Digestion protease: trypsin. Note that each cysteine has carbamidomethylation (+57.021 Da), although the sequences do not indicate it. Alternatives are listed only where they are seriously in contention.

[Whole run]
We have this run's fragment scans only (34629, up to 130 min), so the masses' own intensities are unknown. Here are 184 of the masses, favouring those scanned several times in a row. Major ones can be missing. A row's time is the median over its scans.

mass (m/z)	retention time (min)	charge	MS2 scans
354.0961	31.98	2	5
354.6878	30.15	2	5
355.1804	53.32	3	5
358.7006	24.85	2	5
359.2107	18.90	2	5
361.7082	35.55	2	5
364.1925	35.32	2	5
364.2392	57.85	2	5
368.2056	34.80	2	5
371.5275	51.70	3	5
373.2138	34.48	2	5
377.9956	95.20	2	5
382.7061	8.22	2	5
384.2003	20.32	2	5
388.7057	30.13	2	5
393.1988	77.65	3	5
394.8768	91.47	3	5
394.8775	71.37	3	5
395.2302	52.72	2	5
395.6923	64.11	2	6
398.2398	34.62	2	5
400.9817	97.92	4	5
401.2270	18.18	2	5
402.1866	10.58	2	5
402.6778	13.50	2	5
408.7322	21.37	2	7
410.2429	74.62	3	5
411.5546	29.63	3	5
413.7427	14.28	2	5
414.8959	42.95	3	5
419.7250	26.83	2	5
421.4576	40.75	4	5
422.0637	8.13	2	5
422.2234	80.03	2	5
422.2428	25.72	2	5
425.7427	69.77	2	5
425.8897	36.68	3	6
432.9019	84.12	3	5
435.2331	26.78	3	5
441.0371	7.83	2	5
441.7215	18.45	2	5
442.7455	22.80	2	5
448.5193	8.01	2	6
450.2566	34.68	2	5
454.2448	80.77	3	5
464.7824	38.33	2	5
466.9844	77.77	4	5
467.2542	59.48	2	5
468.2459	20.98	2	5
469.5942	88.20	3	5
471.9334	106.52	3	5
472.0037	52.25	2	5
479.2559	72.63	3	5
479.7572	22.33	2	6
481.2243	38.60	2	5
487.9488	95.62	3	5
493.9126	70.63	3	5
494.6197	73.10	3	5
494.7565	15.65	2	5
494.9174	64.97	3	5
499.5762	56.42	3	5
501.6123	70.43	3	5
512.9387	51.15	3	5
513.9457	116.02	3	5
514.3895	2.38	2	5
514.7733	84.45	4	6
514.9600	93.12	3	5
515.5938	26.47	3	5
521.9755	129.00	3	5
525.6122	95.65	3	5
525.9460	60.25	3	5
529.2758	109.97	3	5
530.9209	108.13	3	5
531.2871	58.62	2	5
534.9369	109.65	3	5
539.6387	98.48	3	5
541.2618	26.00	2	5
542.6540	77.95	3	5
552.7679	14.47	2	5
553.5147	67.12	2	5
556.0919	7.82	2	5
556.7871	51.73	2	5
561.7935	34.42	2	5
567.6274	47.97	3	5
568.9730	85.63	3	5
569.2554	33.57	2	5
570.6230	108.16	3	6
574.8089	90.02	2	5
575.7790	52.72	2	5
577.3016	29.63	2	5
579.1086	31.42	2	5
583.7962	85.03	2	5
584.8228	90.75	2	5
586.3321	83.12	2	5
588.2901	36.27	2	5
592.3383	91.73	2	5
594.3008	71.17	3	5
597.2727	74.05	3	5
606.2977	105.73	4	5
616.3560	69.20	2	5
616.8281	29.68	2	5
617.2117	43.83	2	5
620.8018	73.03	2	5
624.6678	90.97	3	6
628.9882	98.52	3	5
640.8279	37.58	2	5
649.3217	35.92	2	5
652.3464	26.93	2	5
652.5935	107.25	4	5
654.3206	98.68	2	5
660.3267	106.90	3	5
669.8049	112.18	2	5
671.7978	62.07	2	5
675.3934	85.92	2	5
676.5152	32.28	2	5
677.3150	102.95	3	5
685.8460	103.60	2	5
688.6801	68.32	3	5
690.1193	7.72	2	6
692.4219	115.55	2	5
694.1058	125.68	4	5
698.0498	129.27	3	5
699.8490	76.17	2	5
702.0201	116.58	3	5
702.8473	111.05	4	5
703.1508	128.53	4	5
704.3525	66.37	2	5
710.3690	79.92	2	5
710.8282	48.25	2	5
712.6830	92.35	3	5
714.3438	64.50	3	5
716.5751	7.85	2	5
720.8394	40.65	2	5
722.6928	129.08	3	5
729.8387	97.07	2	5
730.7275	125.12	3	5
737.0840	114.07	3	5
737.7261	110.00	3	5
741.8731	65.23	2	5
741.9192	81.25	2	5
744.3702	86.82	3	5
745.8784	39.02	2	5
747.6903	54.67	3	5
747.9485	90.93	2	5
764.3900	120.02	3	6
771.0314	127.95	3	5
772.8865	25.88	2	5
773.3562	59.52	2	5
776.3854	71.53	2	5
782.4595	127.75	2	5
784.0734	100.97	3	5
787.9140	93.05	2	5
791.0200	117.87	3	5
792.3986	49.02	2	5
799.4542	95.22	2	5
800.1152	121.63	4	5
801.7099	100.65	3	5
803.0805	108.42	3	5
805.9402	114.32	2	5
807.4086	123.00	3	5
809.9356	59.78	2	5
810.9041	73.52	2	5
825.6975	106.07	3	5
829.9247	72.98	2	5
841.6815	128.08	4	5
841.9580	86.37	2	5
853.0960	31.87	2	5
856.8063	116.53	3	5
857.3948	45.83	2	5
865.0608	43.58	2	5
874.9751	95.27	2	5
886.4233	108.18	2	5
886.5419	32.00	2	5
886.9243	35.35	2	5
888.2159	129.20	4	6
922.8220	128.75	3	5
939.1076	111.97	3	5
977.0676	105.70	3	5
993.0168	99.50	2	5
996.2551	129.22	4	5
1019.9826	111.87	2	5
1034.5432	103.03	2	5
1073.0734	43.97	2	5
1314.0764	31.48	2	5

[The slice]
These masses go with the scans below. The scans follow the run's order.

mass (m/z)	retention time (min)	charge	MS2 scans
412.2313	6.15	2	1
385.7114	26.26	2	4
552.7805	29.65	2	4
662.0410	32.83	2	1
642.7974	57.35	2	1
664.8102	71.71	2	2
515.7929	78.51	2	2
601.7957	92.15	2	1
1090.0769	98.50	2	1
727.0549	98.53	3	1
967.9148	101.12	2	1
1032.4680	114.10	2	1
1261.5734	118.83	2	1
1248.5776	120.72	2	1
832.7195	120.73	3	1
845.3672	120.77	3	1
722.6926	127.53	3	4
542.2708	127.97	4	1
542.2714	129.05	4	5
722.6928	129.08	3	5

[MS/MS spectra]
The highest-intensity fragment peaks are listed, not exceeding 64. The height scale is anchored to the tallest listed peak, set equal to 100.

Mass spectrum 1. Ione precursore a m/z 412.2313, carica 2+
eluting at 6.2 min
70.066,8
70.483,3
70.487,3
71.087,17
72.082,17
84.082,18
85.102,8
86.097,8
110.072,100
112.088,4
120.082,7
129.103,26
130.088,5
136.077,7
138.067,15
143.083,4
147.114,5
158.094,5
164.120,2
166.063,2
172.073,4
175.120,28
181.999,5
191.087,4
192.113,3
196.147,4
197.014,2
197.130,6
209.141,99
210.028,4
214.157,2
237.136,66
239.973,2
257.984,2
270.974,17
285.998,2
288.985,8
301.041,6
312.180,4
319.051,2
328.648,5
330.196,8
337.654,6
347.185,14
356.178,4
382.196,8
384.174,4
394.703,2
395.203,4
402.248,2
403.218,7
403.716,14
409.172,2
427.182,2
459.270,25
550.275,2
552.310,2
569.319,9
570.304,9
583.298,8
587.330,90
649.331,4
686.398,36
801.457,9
Matches:
  HVQGGAVR - 0.99
Peak identities:
72.082  immonium V
110.072  immonium H
112.088  immonium R-NH3
158.094  y1-NH3
175.120  y1
209.141  a2
237.136  b2
347.185  b3-H2O
402.248  y4
403.716  precursor-NH3(2+)
459.270  y5
550.275  b6
570.304  y6-NH3
587.330  y6
686.398  y7

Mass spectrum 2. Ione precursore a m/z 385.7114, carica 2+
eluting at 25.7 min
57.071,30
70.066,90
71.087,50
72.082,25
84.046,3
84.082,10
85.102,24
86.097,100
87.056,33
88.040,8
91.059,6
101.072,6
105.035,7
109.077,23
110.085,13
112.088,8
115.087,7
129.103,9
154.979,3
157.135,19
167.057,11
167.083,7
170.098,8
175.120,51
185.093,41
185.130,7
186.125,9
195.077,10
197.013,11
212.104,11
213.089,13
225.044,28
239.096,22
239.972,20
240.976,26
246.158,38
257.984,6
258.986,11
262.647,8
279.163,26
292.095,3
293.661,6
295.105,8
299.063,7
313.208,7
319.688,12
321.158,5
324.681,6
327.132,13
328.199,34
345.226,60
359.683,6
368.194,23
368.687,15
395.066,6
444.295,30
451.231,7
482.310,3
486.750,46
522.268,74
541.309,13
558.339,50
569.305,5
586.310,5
Matches:
  DPNVVAR - 0.99
Peak identities:
70.066  immonium P
72.082  immonium V
87.056  immonium N
88.040  a1
112.088  immonium R-NH3
175.120  y1
185.093  a2
195.077  b2-H2O
213.089  b2
246.158  y2
319.688  y6-NH3(2+)
327.132  b3
328.199  y6(2+)
345.226  y3
444.295  y4
541.309  y5-NH3
558.339  y5

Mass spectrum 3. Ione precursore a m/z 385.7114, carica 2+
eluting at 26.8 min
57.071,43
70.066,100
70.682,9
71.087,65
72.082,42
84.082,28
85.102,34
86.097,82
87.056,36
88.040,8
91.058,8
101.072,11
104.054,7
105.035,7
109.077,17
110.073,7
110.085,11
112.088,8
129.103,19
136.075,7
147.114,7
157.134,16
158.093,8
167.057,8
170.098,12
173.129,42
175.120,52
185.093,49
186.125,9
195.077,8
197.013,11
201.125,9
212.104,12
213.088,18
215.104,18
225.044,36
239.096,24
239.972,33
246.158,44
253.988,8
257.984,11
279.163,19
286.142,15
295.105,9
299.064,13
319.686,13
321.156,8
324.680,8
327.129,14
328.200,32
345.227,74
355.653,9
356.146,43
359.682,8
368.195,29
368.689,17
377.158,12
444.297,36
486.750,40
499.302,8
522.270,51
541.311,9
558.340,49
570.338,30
Same precursor as scan 2. Shared peaks include scan 2's b2, b3, y1, y2, y3, y4, y5 and y6(2+).
Matches:
  DPNVVAR - 0.99
Peak identities:
70.066  immonium P
72.082  immonium V
87.056  immonium N
88.040  a1
112.088  immonium R-NH3
158.093  y1-NH3
175.120  y1
185.093  a2
195.077  b2-H2O
213.088  b2
246.158  y2
319.686  y6-NH3(2+)
327.129  b3
328.200  y6(2+)
345.227  y3
444.297  y4
541.311  y5-NH3
558.340  y5

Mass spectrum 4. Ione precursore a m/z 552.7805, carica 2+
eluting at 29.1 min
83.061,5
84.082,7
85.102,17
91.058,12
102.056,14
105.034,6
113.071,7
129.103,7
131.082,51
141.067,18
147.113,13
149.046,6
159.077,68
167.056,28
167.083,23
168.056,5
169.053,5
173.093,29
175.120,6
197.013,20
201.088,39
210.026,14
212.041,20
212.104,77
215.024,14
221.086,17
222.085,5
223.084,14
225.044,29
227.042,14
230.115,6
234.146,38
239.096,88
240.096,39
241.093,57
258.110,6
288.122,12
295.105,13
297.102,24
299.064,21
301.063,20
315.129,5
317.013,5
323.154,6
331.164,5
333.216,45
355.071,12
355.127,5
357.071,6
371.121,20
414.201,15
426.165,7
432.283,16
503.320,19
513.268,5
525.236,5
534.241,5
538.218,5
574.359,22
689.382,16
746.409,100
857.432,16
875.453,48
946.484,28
Matches:
  ASAEGDAAVVSK - 0.99
Peak identities:
84.082  immonium K-NH3
102.056  immonium E
129.103  y1-H2O
131.082  a2
141.067  b2-H2O
147.113  y1
159.077  b2
173.093  int. AE-CO
201.088  int. AE
212.104  b3-H2O
230.115  b3
234.146  y2
258.110  int. AEG
288.122  int. SAE
315.129  int. GDAA
333.216  y3
432.283  y4
503.320  y5
574.359  y6
689.382  y7
746.409  y8
857.432  y9-H2O
875.453  y9
946.484  y10

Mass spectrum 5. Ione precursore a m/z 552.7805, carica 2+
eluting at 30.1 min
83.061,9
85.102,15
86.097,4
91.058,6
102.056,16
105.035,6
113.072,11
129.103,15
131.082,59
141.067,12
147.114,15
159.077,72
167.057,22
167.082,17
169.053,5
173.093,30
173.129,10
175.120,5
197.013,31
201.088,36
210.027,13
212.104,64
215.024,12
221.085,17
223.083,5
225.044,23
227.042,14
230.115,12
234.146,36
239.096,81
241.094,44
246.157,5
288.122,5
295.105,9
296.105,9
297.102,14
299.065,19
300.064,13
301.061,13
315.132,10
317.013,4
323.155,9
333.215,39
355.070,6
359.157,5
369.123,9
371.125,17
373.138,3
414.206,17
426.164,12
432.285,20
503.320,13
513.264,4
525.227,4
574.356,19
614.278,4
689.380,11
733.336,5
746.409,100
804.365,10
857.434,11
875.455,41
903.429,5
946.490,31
The same precursor as scan 4. Shared peaks include scan 4's y3, y4, y5, y6, y7, y8, y9 and y10.
Matches:
  ASAEGDAAVVSK - 0.99
Peak identities:
102.056  immonium E
129.103  y1-H2O
131.082  a2
141.067  b2-H2O
147.114  y1
159.077  b2
173.093  int. AE-CO
201.088  int. AE
212.104  b3-H2O
230.115  b3
234.146  y2
288.122  int. SAE
315.132  int. GDAA
333.215  y3
359.157  b4
373.138  int. AEGD
432.285  y4
503.320  y5
574.356  y6
689.380  y7
746.409  y8
857.434  y9-H2O
875.455  y9
946.490  y10

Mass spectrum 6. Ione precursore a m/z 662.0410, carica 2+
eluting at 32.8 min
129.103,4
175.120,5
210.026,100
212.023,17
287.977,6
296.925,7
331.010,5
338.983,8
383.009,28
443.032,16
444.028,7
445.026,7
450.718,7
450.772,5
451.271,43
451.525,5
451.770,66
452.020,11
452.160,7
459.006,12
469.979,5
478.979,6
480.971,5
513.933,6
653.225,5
Matches: unknown

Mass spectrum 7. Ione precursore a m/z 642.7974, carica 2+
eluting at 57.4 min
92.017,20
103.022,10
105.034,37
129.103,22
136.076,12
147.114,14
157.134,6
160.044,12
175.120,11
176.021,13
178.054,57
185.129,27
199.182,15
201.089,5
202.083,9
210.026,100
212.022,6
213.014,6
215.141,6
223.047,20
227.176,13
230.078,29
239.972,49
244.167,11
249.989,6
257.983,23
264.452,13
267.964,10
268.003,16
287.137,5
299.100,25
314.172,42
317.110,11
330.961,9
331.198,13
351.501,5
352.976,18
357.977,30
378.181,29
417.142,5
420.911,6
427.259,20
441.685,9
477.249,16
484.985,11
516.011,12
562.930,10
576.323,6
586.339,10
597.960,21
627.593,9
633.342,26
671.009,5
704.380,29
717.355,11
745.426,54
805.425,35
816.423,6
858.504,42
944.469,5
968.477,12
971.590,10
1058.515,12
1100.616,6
Matches:
  DNSYTAGVVCAK - 0.99
Peak identities:
129.103  y1-H2O
136.076  immonium Y
147.114  y1
202.083  a2
230.078  b2
299.100  b3-H2O
317.110  b3
378.181  y3
477.249  y4
576.323  y5
633.342  y6
704.380  y7
805.425  y8
968.477  y9
Another precursor seems to contribute: IAEILTGGAKPSK, charge 2, m/z 642.88; its peaks: b2 185.129, b3 314.172, y3 331.198, b4 427.259, y8 745.426, y9 858.504, y10 971.590

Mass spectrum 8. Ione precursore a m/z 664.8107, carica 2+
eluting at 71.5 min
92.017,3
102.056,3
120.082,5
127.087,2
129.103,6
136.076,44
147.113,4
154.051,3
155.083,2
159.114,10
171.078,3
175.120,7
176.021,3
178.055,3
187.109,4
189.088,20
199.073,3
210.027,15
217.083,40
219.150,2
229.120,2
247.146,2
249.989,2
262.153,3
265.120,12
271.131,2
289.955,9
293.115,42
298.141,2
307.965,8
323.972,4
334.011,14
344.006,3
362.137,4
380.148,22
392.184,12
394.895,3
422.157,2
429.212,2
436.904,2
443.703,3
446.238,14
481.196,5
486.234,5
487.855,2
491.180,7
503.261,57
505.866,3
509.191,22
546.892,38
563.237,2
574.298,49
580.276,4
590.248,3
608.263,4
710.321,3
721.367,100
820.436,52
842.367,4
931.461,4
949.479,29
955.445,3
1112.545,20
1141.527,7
Matches:
  SEYEVFAGPSSR - 0.99
Peak identities:
102.056  immonium E
120.082  immonium F
127.087  int. GP-CO
136.076  immonium Y
155.083  int. GP
175.120  y1
189.088  a2
199.073  b2-H2O
217.083  b2
219.150  int. VF-CO
229.120  int. EV
247.146  int. VF
262.153  y2
265.120  int. EY-CO
293.115  int. EY
362.137  b3-H2O
380.148  b3
392.184  int. YEV
422.157  int. EYE
429.212  y4-NH3
446.238  y4
481.196  a4
486.234  y5-NH3
491.180  b4-H2O
503.261  y5
509.191  b4
574.298  y6
590.248  b5-H2O
608.263  b5
721.367  y7
820.436  y8
931.461  y9-H2O
949.479  y9
1112.545  y10

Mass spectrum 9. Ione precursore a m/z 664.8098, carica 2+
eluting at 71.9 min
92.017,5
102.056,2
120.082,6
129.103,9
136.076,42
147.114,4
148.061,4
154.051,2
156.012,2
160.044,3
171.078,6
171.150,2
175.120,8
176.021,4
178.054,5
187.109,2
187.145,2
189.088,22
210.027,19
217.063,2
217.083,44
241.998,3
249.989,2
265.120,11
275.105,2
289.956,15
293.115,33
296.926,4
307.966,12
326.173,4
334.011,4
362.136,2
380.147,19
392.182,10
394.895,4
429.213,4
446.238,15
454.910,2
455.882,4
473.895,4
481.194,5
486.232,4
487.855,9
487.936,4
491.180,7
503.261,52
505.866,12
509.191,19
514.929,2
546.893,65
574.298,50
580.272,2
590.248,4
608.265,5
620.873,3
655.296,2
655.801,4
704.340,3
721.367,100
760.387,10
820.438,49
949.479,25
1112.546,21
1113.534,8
Same precursor as scan 8 and at about the same time. The peaks in common include that scan's y1, y4, y5, y6, y7, y8, y9 and y10.
Matches:
  SEYEVFAGPSSR - 0.99
Peak identities:
102.056  immonium E
120.082  immonium F
136.076  immonium Y
175.120  y1
189.088  a2
217.083  b2
265.120  int. EY-CO
275.105  int. EY-H2O
293.115  int. EY
362.136  b3-H2O
380.147  b3
392.182  int. YEV
429.213  y4-NH3
446.238  y4
481.194  a4
486.232  y5-NH3
491.180  b4-H2O
503.261  y5
509.191  b4
574.298  y6
590.248  b5-H2O
608.265  b5
704.340  y7-NH3
721.367  y7
820.438  y8
949.479  y9
1112.546  y10

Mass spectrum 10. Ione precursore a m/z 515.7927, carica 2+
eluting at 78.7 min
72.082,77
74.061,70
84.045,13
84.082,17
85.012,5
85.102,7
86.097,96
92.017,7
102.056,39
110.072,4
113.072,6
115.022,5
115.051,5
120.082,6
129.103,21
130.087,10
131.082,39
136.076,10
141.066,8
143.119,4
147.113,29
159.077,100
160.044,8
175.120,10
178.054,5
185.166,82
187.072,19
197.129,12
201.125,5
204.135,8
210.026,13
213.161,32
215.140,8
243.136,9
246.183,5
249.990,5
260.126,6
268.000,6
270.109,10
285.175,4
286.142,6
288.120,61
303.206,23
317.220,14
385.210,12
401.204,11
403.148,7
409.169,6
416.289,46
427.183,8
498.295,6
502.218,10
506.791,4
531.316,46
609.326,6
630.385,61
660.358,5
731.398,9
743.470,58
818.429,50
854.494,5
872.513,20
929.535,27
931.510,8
Matches:
  TGELVDLGVK - 0.99
Peak identities:
72.082  immonium V
74.061  a1
84.045  immonium E-H2O
84.082  immonium K-NH3
86.097  immonium L/I
102.056  immonium E
129.103  y1-H2O
130.087  y1-NH3
131.082  a2
141.066  b2-H2O
147.113  y1
159.077  b2
185.166  int. LV-CO
187.072  int. GE
213.161  int. LV
215.140  int. EL-CO
243.136  int. EL
246.183  y2
260.126  a3
270.109  b3-H2O
286.142  int. DLG
288.120  b3
303.206  y3
385.210  int. VDLG
401.204  b4
416.289  y4
506.791  precursor-H2O(2+)
531.316  y5
630.385  y6
743.470  y7
872.513  y8
929.535  y9

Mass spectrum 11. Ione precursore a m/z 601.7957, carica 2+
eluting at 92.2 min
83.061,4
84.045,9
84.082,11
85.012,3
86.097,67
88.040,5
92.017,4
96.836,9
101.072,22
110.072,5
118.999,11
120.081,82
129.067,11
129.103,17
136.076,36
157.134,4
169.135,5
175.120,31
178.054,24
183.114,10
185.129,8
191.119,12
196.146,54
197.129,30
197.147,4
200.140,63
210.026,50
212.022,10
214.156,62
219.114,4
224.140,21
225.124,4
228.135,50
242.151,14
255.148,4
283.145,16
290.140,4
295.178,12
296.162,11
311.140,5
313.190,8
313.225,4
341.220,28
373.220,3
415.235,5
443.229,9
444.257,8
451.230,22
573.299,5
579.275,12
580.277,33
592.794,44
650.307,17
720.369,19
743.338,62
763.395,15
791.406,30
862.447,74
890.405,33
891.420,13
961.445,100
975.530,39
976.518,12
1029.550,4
Matches:
  QIAFYEFER - 0.99
Peak identities:
84.045  immonium E-H2O
86.097  immonium L/I
101.072  a1
120.081  immonium F
136.076  immonium Y
157.134  int. IA-CO
175.120  y1
185.129  int. IA
191.119  int. AF-CO
214.156  a2
219.114  int. AF
224.140  b2-H2O
225.124  b2-NH3
242.151  b2
283.145  int. FY-CO
295.178  b3-H2O
296.162  b3-NH3
311.140  int. FY
313.190  b3
443.229  b4-NH3
451.230  y3
580.277  y4
592.794  precursor-H2O(2+)
743.338  y5
890.405  y6
961.445  y7

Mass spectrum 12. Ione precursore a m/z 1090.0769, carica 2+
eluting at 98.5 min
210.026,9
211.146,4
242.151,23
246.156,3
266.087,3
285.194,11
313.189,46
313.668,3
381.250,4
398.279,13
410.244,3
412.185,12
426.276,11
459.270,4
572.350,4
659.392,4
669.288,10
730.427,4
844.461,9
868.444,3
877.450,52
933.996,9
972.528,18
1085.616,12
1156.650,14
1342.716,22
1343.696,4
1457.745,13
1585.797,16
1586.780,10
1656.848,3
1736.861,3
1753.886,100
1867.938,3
Matches:
  ALGALPADAGGEAIQNASLNVAR - 0.99
Peak identities:
211.146  int. LP
242.151  b3
246.156  y2
285.194  a4
313.189  b4
398.279  a5
412.185  int. PADAG
426.276  b5
459.270  y4
572.350  y5
659.392  y6
730.427  y7
844.461  y8
868.444  y18-H2O(2+)
877.450  y18(2+)
933.996  y19(2+)
972.528  y9
1085.616  y10
1156.650  y11
1342.716  y13
1585.797  y16
1656.848  y17
1736.861  y18-NH3
1753.886  y18

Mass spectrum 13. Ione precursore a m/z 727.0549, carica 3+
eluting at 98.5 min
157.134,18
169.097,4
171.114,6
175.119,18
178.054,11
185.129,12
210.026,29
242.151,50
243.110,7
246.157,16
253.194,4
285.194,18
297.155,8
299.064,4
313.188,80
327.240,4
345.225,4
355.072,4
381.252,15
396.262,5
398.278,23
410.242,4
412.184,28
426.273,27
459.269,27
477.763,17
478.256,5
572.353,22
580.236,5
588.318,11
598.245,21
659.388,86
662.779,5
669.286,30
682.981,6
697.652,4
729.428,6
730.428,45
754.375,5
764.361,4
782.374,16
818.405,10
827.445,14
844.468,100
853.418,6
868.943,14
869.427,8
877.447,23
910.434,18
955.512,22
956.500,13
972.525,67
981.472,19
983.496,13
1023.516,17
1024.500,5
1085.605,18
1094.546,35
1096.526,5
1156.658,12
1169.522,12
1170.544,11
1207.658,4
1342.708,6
The same neutral mass as scan 12, at another charge and at about the same time. The peaks in common include scan 12's y6, y7, y8, y9, y10, y11, y13 and y18(2+).
Matches:
  ALGALPADAGGEAIQNASLNVAR - 0.99
Peak identities:
157.134  a2
169.097  int. PA
171.114  int. LG
175.119  y1
185.129  b2
242.151  b3
243.110  int. QN
246.157  y2
285.194  a4
313.188  b4
345.225  y3
398.278  a5
412.184  int. PADAG
426.273  b5
459.269  y4
477.763  y9-H2O(2+)
478.256  y9-NH3(2+)
572.353  y5
659.388  y6
730.428  y7
827.445  y8-NH3
844.468  y8
868.943  y18-NH3(2+)
877.447  y18(2+)
972.525  y9
1023.516  b12
1085.605  y10
1094.546  b13
1156.658  y11
1342.708  y13

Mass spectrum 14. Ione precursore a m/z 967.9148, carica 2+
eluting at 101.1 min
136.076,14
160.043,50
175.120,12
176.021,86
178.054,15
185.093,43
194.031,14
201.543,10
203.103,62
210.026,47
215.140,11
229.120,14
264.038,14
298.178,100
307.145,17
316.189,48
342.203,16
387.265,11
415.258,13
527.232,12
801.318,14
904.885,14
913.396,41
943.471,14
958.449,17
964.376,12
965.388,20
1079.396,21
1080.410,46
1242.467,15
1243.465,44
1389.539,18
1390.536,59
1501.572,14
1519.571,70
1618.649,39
Matches:
  TTIVEFYDYNCGYCK at M+2 - 0.99
Peak identities:
136.076  immonium Y
185.093  b2-H2O
203.103  b2
298.178  b3-H2O
307.145  y2
316.189  b3
342.203  int. IVE
387.265  a4
415.258  b4
527.232  y4
801.318  y6
964.376  y7
965.388  y7 13C
1079.396  y8
1242.467  y9
1243.465  y9 13C
1389.539  y10
1390.536  y10 13C
1501.572  y11-NH3

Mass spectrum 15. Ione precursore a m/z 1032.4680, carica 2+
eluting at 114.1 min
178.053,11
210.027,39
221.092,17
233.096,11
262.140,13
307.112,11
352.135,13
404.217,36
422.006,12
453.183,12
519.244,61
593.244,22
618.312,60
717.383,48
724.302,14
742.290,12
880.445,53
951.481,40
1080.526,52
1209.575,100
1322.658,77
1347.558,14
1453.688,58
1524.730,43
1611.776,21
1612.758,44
Matches:
  YGMTSAMIEEAYVVDAADK - 0.99
Peak identities:
221.092  b2
233.096  int. MT
262.140  y2
352.135  b3
404.217  y4
453.183  b4
519.244  y5
593.244  b6-H2O
618.312  y6
717.383  y7
742.290  b7
880.445  y8
951.481  y9
1080.526  y10
1209.575  y11
1322.658  y12
1347.558  b12
1453.688  y13
1524.730  y14
1611.776  y15

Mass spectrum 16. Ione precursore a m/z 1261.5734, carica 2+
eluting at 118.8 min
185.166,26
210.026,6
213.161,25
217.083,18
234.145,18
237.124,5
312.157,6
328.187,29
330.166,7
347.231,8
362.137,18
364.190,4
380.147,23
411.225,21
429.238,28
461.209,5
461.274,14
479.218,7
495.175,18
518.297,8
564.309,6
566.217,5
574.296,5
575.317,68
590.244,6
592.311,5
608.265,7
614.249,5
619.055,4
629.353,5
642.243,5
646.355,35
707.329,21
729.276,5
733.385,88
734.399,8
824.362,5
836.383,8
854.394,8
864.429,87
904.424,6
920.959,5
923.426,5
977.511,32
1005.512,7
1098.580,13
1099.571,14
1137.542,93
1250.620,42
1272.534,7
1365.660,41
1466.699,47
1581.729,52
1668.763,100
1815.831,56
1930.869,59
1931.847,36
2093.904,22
Matches:
  VLDTYDFSDTDICIMSAGGNISK - 0.99
Peak identities:
185.166  a2
213.161  b2
217.083  int. DT
234.145  y2
312.157  int. LDT-H2O
328.187  b3
330.166  int. LDT
347.231  y3
362.137  int. DTY-H2O
380.147  int. DTY
411.225  b4-H2O
429.238  b4
461.274  y4
495.175  int. DTYD
518.297  y5
574.296  b5-H2O
575.317  y6
646.355  y7
707.329  b6
733.385  y8
836.383  b7-H2O
854.394  b7
864.429  y9
923.426  b8-H2O
977.511  y10
1137.542  y11
1250.620  y12
1272.534  b11
1365.660  y13
1466.699  y14
1581.729  y15
1668.763  y16
1815.831  y17
1930.869  y18
2093.904  y19

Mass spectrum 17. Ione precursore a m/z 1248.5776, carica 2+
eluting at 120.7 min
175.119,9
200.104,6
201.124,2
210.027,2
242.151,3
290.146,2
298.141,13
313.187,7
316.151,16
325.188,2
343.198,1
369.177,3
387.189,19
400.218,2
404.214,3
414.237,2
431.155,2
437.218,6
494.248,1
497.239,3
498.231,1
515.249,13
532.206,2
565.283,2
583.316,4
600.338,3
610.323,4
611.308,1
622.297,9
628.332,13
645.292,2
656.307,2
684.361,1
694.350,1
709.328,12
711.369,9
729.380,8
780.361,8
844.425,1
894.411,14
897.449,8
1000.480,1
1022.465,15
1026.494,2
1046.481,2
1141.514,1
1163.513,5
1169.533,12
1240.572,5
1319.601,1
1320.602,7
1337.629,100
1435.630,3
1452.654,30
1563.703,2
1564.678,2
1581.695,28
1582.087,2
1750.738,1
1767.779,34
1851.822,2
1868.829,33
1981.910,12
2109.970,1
Matches:
  DSLAQLTWEDPAFQNASGQFDR - 0.99
Peak identities:
175.119  y1
200.104  int. AQ
201.124  int. SL
242.151  int. QL
290.146  y2
298.141  b3-H2O
313.187  int. LAQ
316.151  b3
325.188  int. QLT-H2O
343.198  int. QLT
369.177  b4-H2O
387.189  b4
400.218  int. SLAQ
414.237  int. AQLT
431.155  int. WED
437.218  y3
497.239  b5-H2O
515.249  b5
532.206  int. TWED
600.338  a6
610.323  b6-H2O
611.308  b6-NH3
622.297  y5
628.332  b6
709.328  y6
711.369  b7-H2O
729.380  b7
780.361  y7
894.411  y8
897.449  b8-H2O
1022.465  y9
1026.494  b9-H2O
1046.481  y18-H2O(2+)
1141.514  b10-H2O
1169.533  y10
1240.572  y11
1320.602  y12-NH3
1337.629  y12
1435.630  y13-NH3
1452.654  y13
1563.703  y14-H2O
1564.678  y14-NH3
1581.695  y14
1750.738  y15-NH3
1767.779  y15
1868.829  y16
1981.910  y17
2109.970  y18

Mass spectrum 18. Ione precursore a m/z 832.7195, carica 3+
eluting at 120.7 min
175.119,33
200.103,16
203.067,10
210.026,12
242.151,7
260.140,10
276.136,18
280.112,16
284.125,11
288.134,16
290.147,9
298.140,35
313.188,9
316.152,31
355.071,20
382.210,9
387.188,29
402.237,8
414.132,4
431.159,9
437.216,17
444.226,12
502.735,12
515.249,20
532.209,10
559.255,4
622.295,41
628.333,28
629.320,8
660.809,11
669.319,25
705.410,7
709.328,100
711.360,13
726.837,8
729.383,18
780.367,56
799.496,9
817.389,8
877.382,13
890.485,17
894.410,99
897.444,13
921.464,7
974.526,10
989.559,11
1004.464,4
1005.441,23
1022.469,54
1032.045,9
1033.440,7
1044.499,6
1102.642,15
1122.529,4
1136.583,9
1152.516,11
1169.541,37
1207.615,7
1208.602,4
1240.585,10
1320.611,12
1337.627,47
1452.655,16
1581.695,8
The same neutral mass as scan 17, at another charge and at about the same time. Recurring here: that scan's y7, y8, y9, y10, y11, y12, y13 and y14.
Matches:
  DSLAQLTWEDPAFQNASGQFDR - 0.99
Peak identities:
175.119  y1
200.103  int. AQ
203.067  b2
242.151  int. QL
260.140  int. TW-CO
276.136  int. FQ
284.125  int. DPA
288.134  int. TW
290.147  y2
298.140  b3-H2O
313.188  int. LAQ
316.152  b3
387.188  b4
431.159  int. WED
437.216  y3
444.226  int. PAFQ
502.735  y9-H2O(2+)
515.249  b5
532.209  int. TWED
622.295  y5
628.333  b6
660.809  y12-NH3(2+)
669.319  y12(2+)
709.328  y6
726.837  y13(2+)
729.383  b7
780.367  y7
877.382  y8-NH3
894.410  y8
897.444  b8-H2O
1004.464  y9-H2O
1005.441  y9-NH3
1022.469  y9
1044.499  b9
1152.516  y10-NH3
1169.541  y10
1240.585  y11
1320.611  y12-NH3
1337.627  y12
1452.655  y13
1581.695  y14

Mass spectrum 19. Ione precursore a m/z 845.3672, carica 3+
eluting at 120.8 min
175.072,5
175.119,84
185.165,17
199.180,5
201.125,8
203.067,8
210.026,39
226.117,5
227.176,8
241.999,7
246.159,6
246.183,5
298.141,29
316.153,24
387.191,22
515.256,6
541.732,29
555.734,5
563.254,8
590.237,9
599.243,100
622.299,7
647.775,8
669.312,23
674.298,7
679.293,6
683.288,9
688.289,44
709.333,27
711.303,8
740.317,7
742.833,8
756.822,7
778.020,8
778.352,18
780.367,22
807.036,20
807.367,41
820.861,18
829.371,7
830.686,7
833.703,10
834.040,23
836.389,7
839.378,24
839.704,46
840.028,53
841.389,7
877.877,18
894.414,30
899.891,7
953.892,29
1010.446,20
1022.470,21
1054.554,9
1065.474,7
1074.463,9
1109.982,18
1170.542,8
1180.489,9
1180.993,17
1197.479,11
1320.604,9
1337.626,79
Relative to scan 17, this peptide measures about 37.94 Da heavier. Recurring here: that scan's b5, y1, y5, y6, y7, y8, y9 and y12.
Matches:
  DSLAQLTWEDPAFQNASGQFDR with a calcium ion in place of two protons (+37.947 Da); the site is not settled - 0.90
Peak identities:
175.072  a2
175.119  y1
201.125  int. SL
203.067  b2
298.141  b3-H2O
316.153  b3
387.191  b4
515.256  b5
622.299  y5
669.312  y12(2+)
709.333  y6
778.020  y20(3+)
778.352  y20(3+) 13C
780.367  y7
839.378  precursor-H2O(3+)
839.704  precursor-NH3(3+)
894.414  y8
953.892  y16(2+)
1010.446  y17(2+)
1022.470  y9
1065.474  y18-H2O(2+)
1074.463  y18(2+)
1109.982  y19(2+)
1197.479  b10
1320.604  y12-NH3
1337.626  y12

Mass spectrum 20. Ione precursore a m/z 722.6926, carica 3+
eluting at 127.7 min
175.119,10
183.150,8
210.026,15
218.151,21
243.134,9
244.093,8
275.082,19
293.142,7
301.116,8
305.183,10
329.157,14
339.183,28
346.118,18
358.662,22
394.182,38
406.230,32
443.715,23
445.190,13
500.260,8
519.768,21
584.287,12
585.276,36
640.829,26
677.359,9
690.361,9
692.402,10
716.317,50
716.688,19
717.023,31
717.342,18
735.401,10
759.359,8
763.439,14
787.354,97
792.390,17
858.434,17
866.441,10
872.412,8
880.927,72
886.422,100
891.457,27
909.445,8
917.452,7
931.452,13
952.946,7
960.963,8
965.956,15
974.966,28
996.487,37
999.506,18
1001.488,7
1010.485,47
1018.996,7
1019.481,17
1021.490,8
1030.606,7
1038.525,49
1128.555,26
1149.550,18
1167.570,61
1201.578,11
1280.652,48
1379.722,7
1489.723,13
Matches:
  RGDNAAMAVIEFVDRDTSAK - 0.99
Peak identities:
218.151  y2
243.134  int. IE
293.142  b6(2+)
301.116  int. DNA
305.183  y3
329.157  b3
339.183  y6(2+)
358.662  b7(2+)
394.182  b8(2+)
406.230  y4
443.715  b9(2+)
500.260  b10(2+)
519.768  y9(2+)
584.287  y10(2+)
585.276  b6
640.829  y11(2+)
677.359  y6
690.361  y12(2+)
716.317  b7
716.688  precursor-H2O(3+)
717.023  precursor-NH3(3+)
759.359  a8
787.354  b8
792.390  y7
858.434  a9
872.412  b16-NH3(2+)
880.927  b16(2+)
886.422  b9
891.457  y8
931.452  b17(2+)
965.956  b18-H2O(2+)
974.966  b18(2+)
996.487  y19-H2O(2+)
999.506  b10
1001.488  b19-H2O(2+)
1010.485  b19(2+)
1021.490  y9-NH3
1038.525  y9
1128.555  b11
1149.550  y10-H2O
1167.570  y10
1280.652  y11
1379.722  y12
1489.723  b14

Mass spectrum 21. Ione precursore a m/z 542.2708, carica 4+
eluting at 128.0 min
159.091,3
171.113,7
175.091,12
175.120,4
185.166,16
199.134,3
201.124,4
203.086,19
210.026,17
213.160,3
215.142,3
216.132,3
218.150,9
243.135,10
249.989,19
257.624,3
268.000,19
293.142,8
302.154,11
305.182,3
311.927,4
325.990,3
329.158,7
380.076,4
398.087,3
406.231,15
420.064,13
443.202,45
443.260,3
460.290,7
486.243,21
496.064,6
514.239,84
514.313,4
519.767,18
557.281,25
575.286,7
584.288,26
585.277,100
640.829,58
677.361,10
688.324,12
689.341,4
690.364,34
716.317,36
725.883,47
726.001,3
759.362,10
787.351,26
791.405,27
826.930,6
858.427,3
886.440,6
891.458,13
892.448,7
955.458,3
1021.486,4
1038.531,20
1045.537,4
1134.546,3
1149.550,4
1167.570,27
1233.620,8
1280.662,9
The same neutral mass as scan 20, at another charge and at about the same time. The peaks in common include scan 20's y8, y9, y9(2+), y10, y10(2+), y11, y11(2+) and y12(2+).
Matches:
  RGDNAAMAVIEFVDRDTSAK - 0.99
Peak identities:
171.113  int. AV
175.091  int. AM-CO
185.166  int. VI-CO
201.124  y2-NH3
203.086  int. AM
213.160  int. VI
215.142  int. IE-CO
218.150  y2
243.135  int. IE
257.624  b5(2+)
293.142  b6(2+)
302.154  int. MAV
305.182  y3
329.158  b3
406.231  y4
443.202  b4
486.243  a5
514.239  b5
519.767  y9(2+)
557.281  a6
584.288  y10(2+)
585.277  b6
640.829  y11(2+)
677.361  y6
688.324  a7
690.364  y12(2+)
716.317  b7
725.883  y13(2+)
759.362  a8
787.351  b8
791.405  y14(2+)
826.930  y15(2+)
891.458  y8
1038.531  y9
1149.550  y10-H2O
1167.570  y10
1280.662  y11

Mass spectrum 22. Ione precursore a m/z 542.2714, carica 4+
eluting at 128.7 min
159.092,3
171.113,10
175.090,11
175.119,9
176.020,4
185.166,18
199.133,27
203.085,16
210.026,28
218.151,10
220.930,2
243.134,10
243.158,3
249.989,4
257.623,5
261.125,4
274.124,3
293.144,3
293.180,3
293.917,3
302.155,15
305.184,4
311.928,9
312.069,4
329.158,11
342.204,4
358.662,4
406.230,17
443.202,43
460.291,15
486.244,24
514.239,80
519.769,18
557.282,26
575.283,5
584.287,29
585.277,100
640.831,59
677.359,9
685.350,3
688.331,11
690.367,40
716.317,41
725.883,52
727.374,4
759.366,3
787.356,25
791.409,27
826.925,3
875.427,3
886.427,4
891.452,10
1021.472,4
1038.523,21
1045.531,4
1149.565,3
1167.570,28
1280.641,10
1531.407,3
Same neutral mass as scan 20, at another charge. Recurring here: scan 20's y8, y9, y9(2+), y10, y10(2+), y11, y11(2+) and y12(2+).
Matches:
  RGDNAAMAVIEFVDRDTSAK - 0.99
Peak identities:
171.113  int. AV
175.090  int. AM-CO
203.085  int. AM
218.151  y2
243.134  int. IE
257.623  b5(2+)
274.124  int. AAM
293.144  b6(2+)
302.155  int. MAV
305.184  y3
329.158  b3
342.204  int. VIE
358.662  b7(2+)
406.230  y4
443.202  b4
486.244  a5
514.239  b5
519.769  y9(2+)
557.282  a6
575.283  y10-H2O(2+)
584.287  y10(2+)
585.277  b6
640.831  y11(2+)
677.359  y6
690.367  y12(2+)
716.317  b7
725.883  y13(2+)
787.356  b8
791.409  y14(2+)
826.925  y15(2+)
886.427  b9
891.452  y8
1038.523  y9
1149.565  y10-H2O
1167.570  y10
1280.641  y11

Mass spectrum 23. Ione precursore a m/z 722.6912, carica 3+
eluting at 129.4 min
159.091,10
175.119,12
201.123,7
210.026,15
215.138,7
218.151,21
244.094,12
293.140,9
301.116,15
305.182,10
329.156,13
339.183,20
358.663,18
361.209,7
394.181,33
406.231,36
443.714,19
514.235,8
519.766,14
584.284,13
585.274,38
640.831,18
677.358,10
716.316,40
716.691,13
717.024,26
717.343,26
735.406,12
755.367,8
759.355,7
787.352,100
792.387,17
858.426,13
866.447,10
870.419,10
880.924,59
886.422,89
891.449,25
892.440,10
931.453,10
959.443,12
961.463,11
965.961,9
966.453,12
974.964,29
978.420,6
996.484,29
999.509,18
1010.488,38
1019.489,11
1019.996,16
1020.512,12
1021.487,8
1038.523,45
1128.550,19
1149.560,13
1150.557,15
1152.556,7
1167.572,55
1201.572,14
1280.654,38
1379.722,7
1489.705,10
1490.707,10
The same neutral mass as scan 21, at another charge. Shared peaks include that scan's y6, y8, y9, y9(2+), y10, y10(2+), y11 and y11(2+).
Matches:
  RGDNAAMAVIEFVDRDTSAK - 0.99
Peak identities:
201.123  y2-NH3
218.151  y2
293.140  b6(2+)
301.116  int. DNA
305.182  y3
329.156  b3
339.183  y6(2+)
358.663  b7(2+)
394.181  b8(2+)
406.231  y4
443.714  b9(2+)
514.235  b5
519.766  y9(2+)
584.284  y10(2+)
585.274  b6
640.831  y11(2+)
677.358  y6
716.316  b7
716.691  precursor-H2O(3+)
717.024  precursor-NH3(3+)
759.355  a8
787.352  b8
792.387  y7
858.426  a9
880.924  b16(2+)
886.422  b9
891.449  y8
931.453  b17(2+)
965.961  b18-H2O(2+)
966.453  b18-NH3(2+)
974.964  b18(2+)
996.484  y19-H2O(2+)
999.509  b10
1010.488  b19(2+)
1020.512  y9-H2O
1021.487  y9-NH3
1038.523  y9
1128.550  b11
1149.560  y10-H2O
1150.557  y10-H2O 13C
1167.572  y10
1280.654  y11
1379.722  y12
1489.705  b14
1490.707  b14 13C

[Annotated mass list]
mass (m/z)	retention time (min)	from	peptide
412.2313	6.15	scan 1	HVQGGAVR
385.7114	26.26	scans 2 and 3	DPNVVAR
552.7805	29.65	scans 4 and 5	ASAEGDAAVVSK
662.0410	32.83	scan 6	not assigned
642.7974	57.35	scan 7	DNSYTAGVVCAK
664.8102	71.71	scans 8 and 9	SEYEVFAGPSSR
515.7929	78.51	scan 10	TGELVDLGVK
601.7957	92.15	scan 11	QIAFYEFER
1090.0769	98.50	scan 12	ALGALPADAGGEAIQNASLNVAR
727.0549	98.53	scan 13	ALGALPADAGGEAIQNASLNVAR
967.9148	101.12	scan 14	TTIVEFYDYNCGYCK at M+2
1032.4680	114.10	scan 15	YGMTSAMIEEAYVVDAADK
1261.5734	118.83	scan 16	VLDTYDFSDTDICIMSAGGNISK
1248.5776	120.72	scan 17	DSLAQLTWEDPAFQNASGQFDR
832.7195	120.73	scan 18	DSLAQLTWEDPAFQNASGQFDR
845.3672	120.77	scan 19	DSLAQLTWEDPAFQNASGQFDR + a calcium ion in place of two protons (+37.947 Da) (site open)
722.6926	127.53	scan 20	RGDNAAMAVIEFVDRDTSAK
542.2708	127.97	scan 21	RGDNAAMAVIEFVDRDTSAK
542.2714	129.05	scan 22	RGDNAAMAVIEFVDRDTSAK
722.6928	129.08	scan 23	RGDNAAMAVIEFVDRDTSAK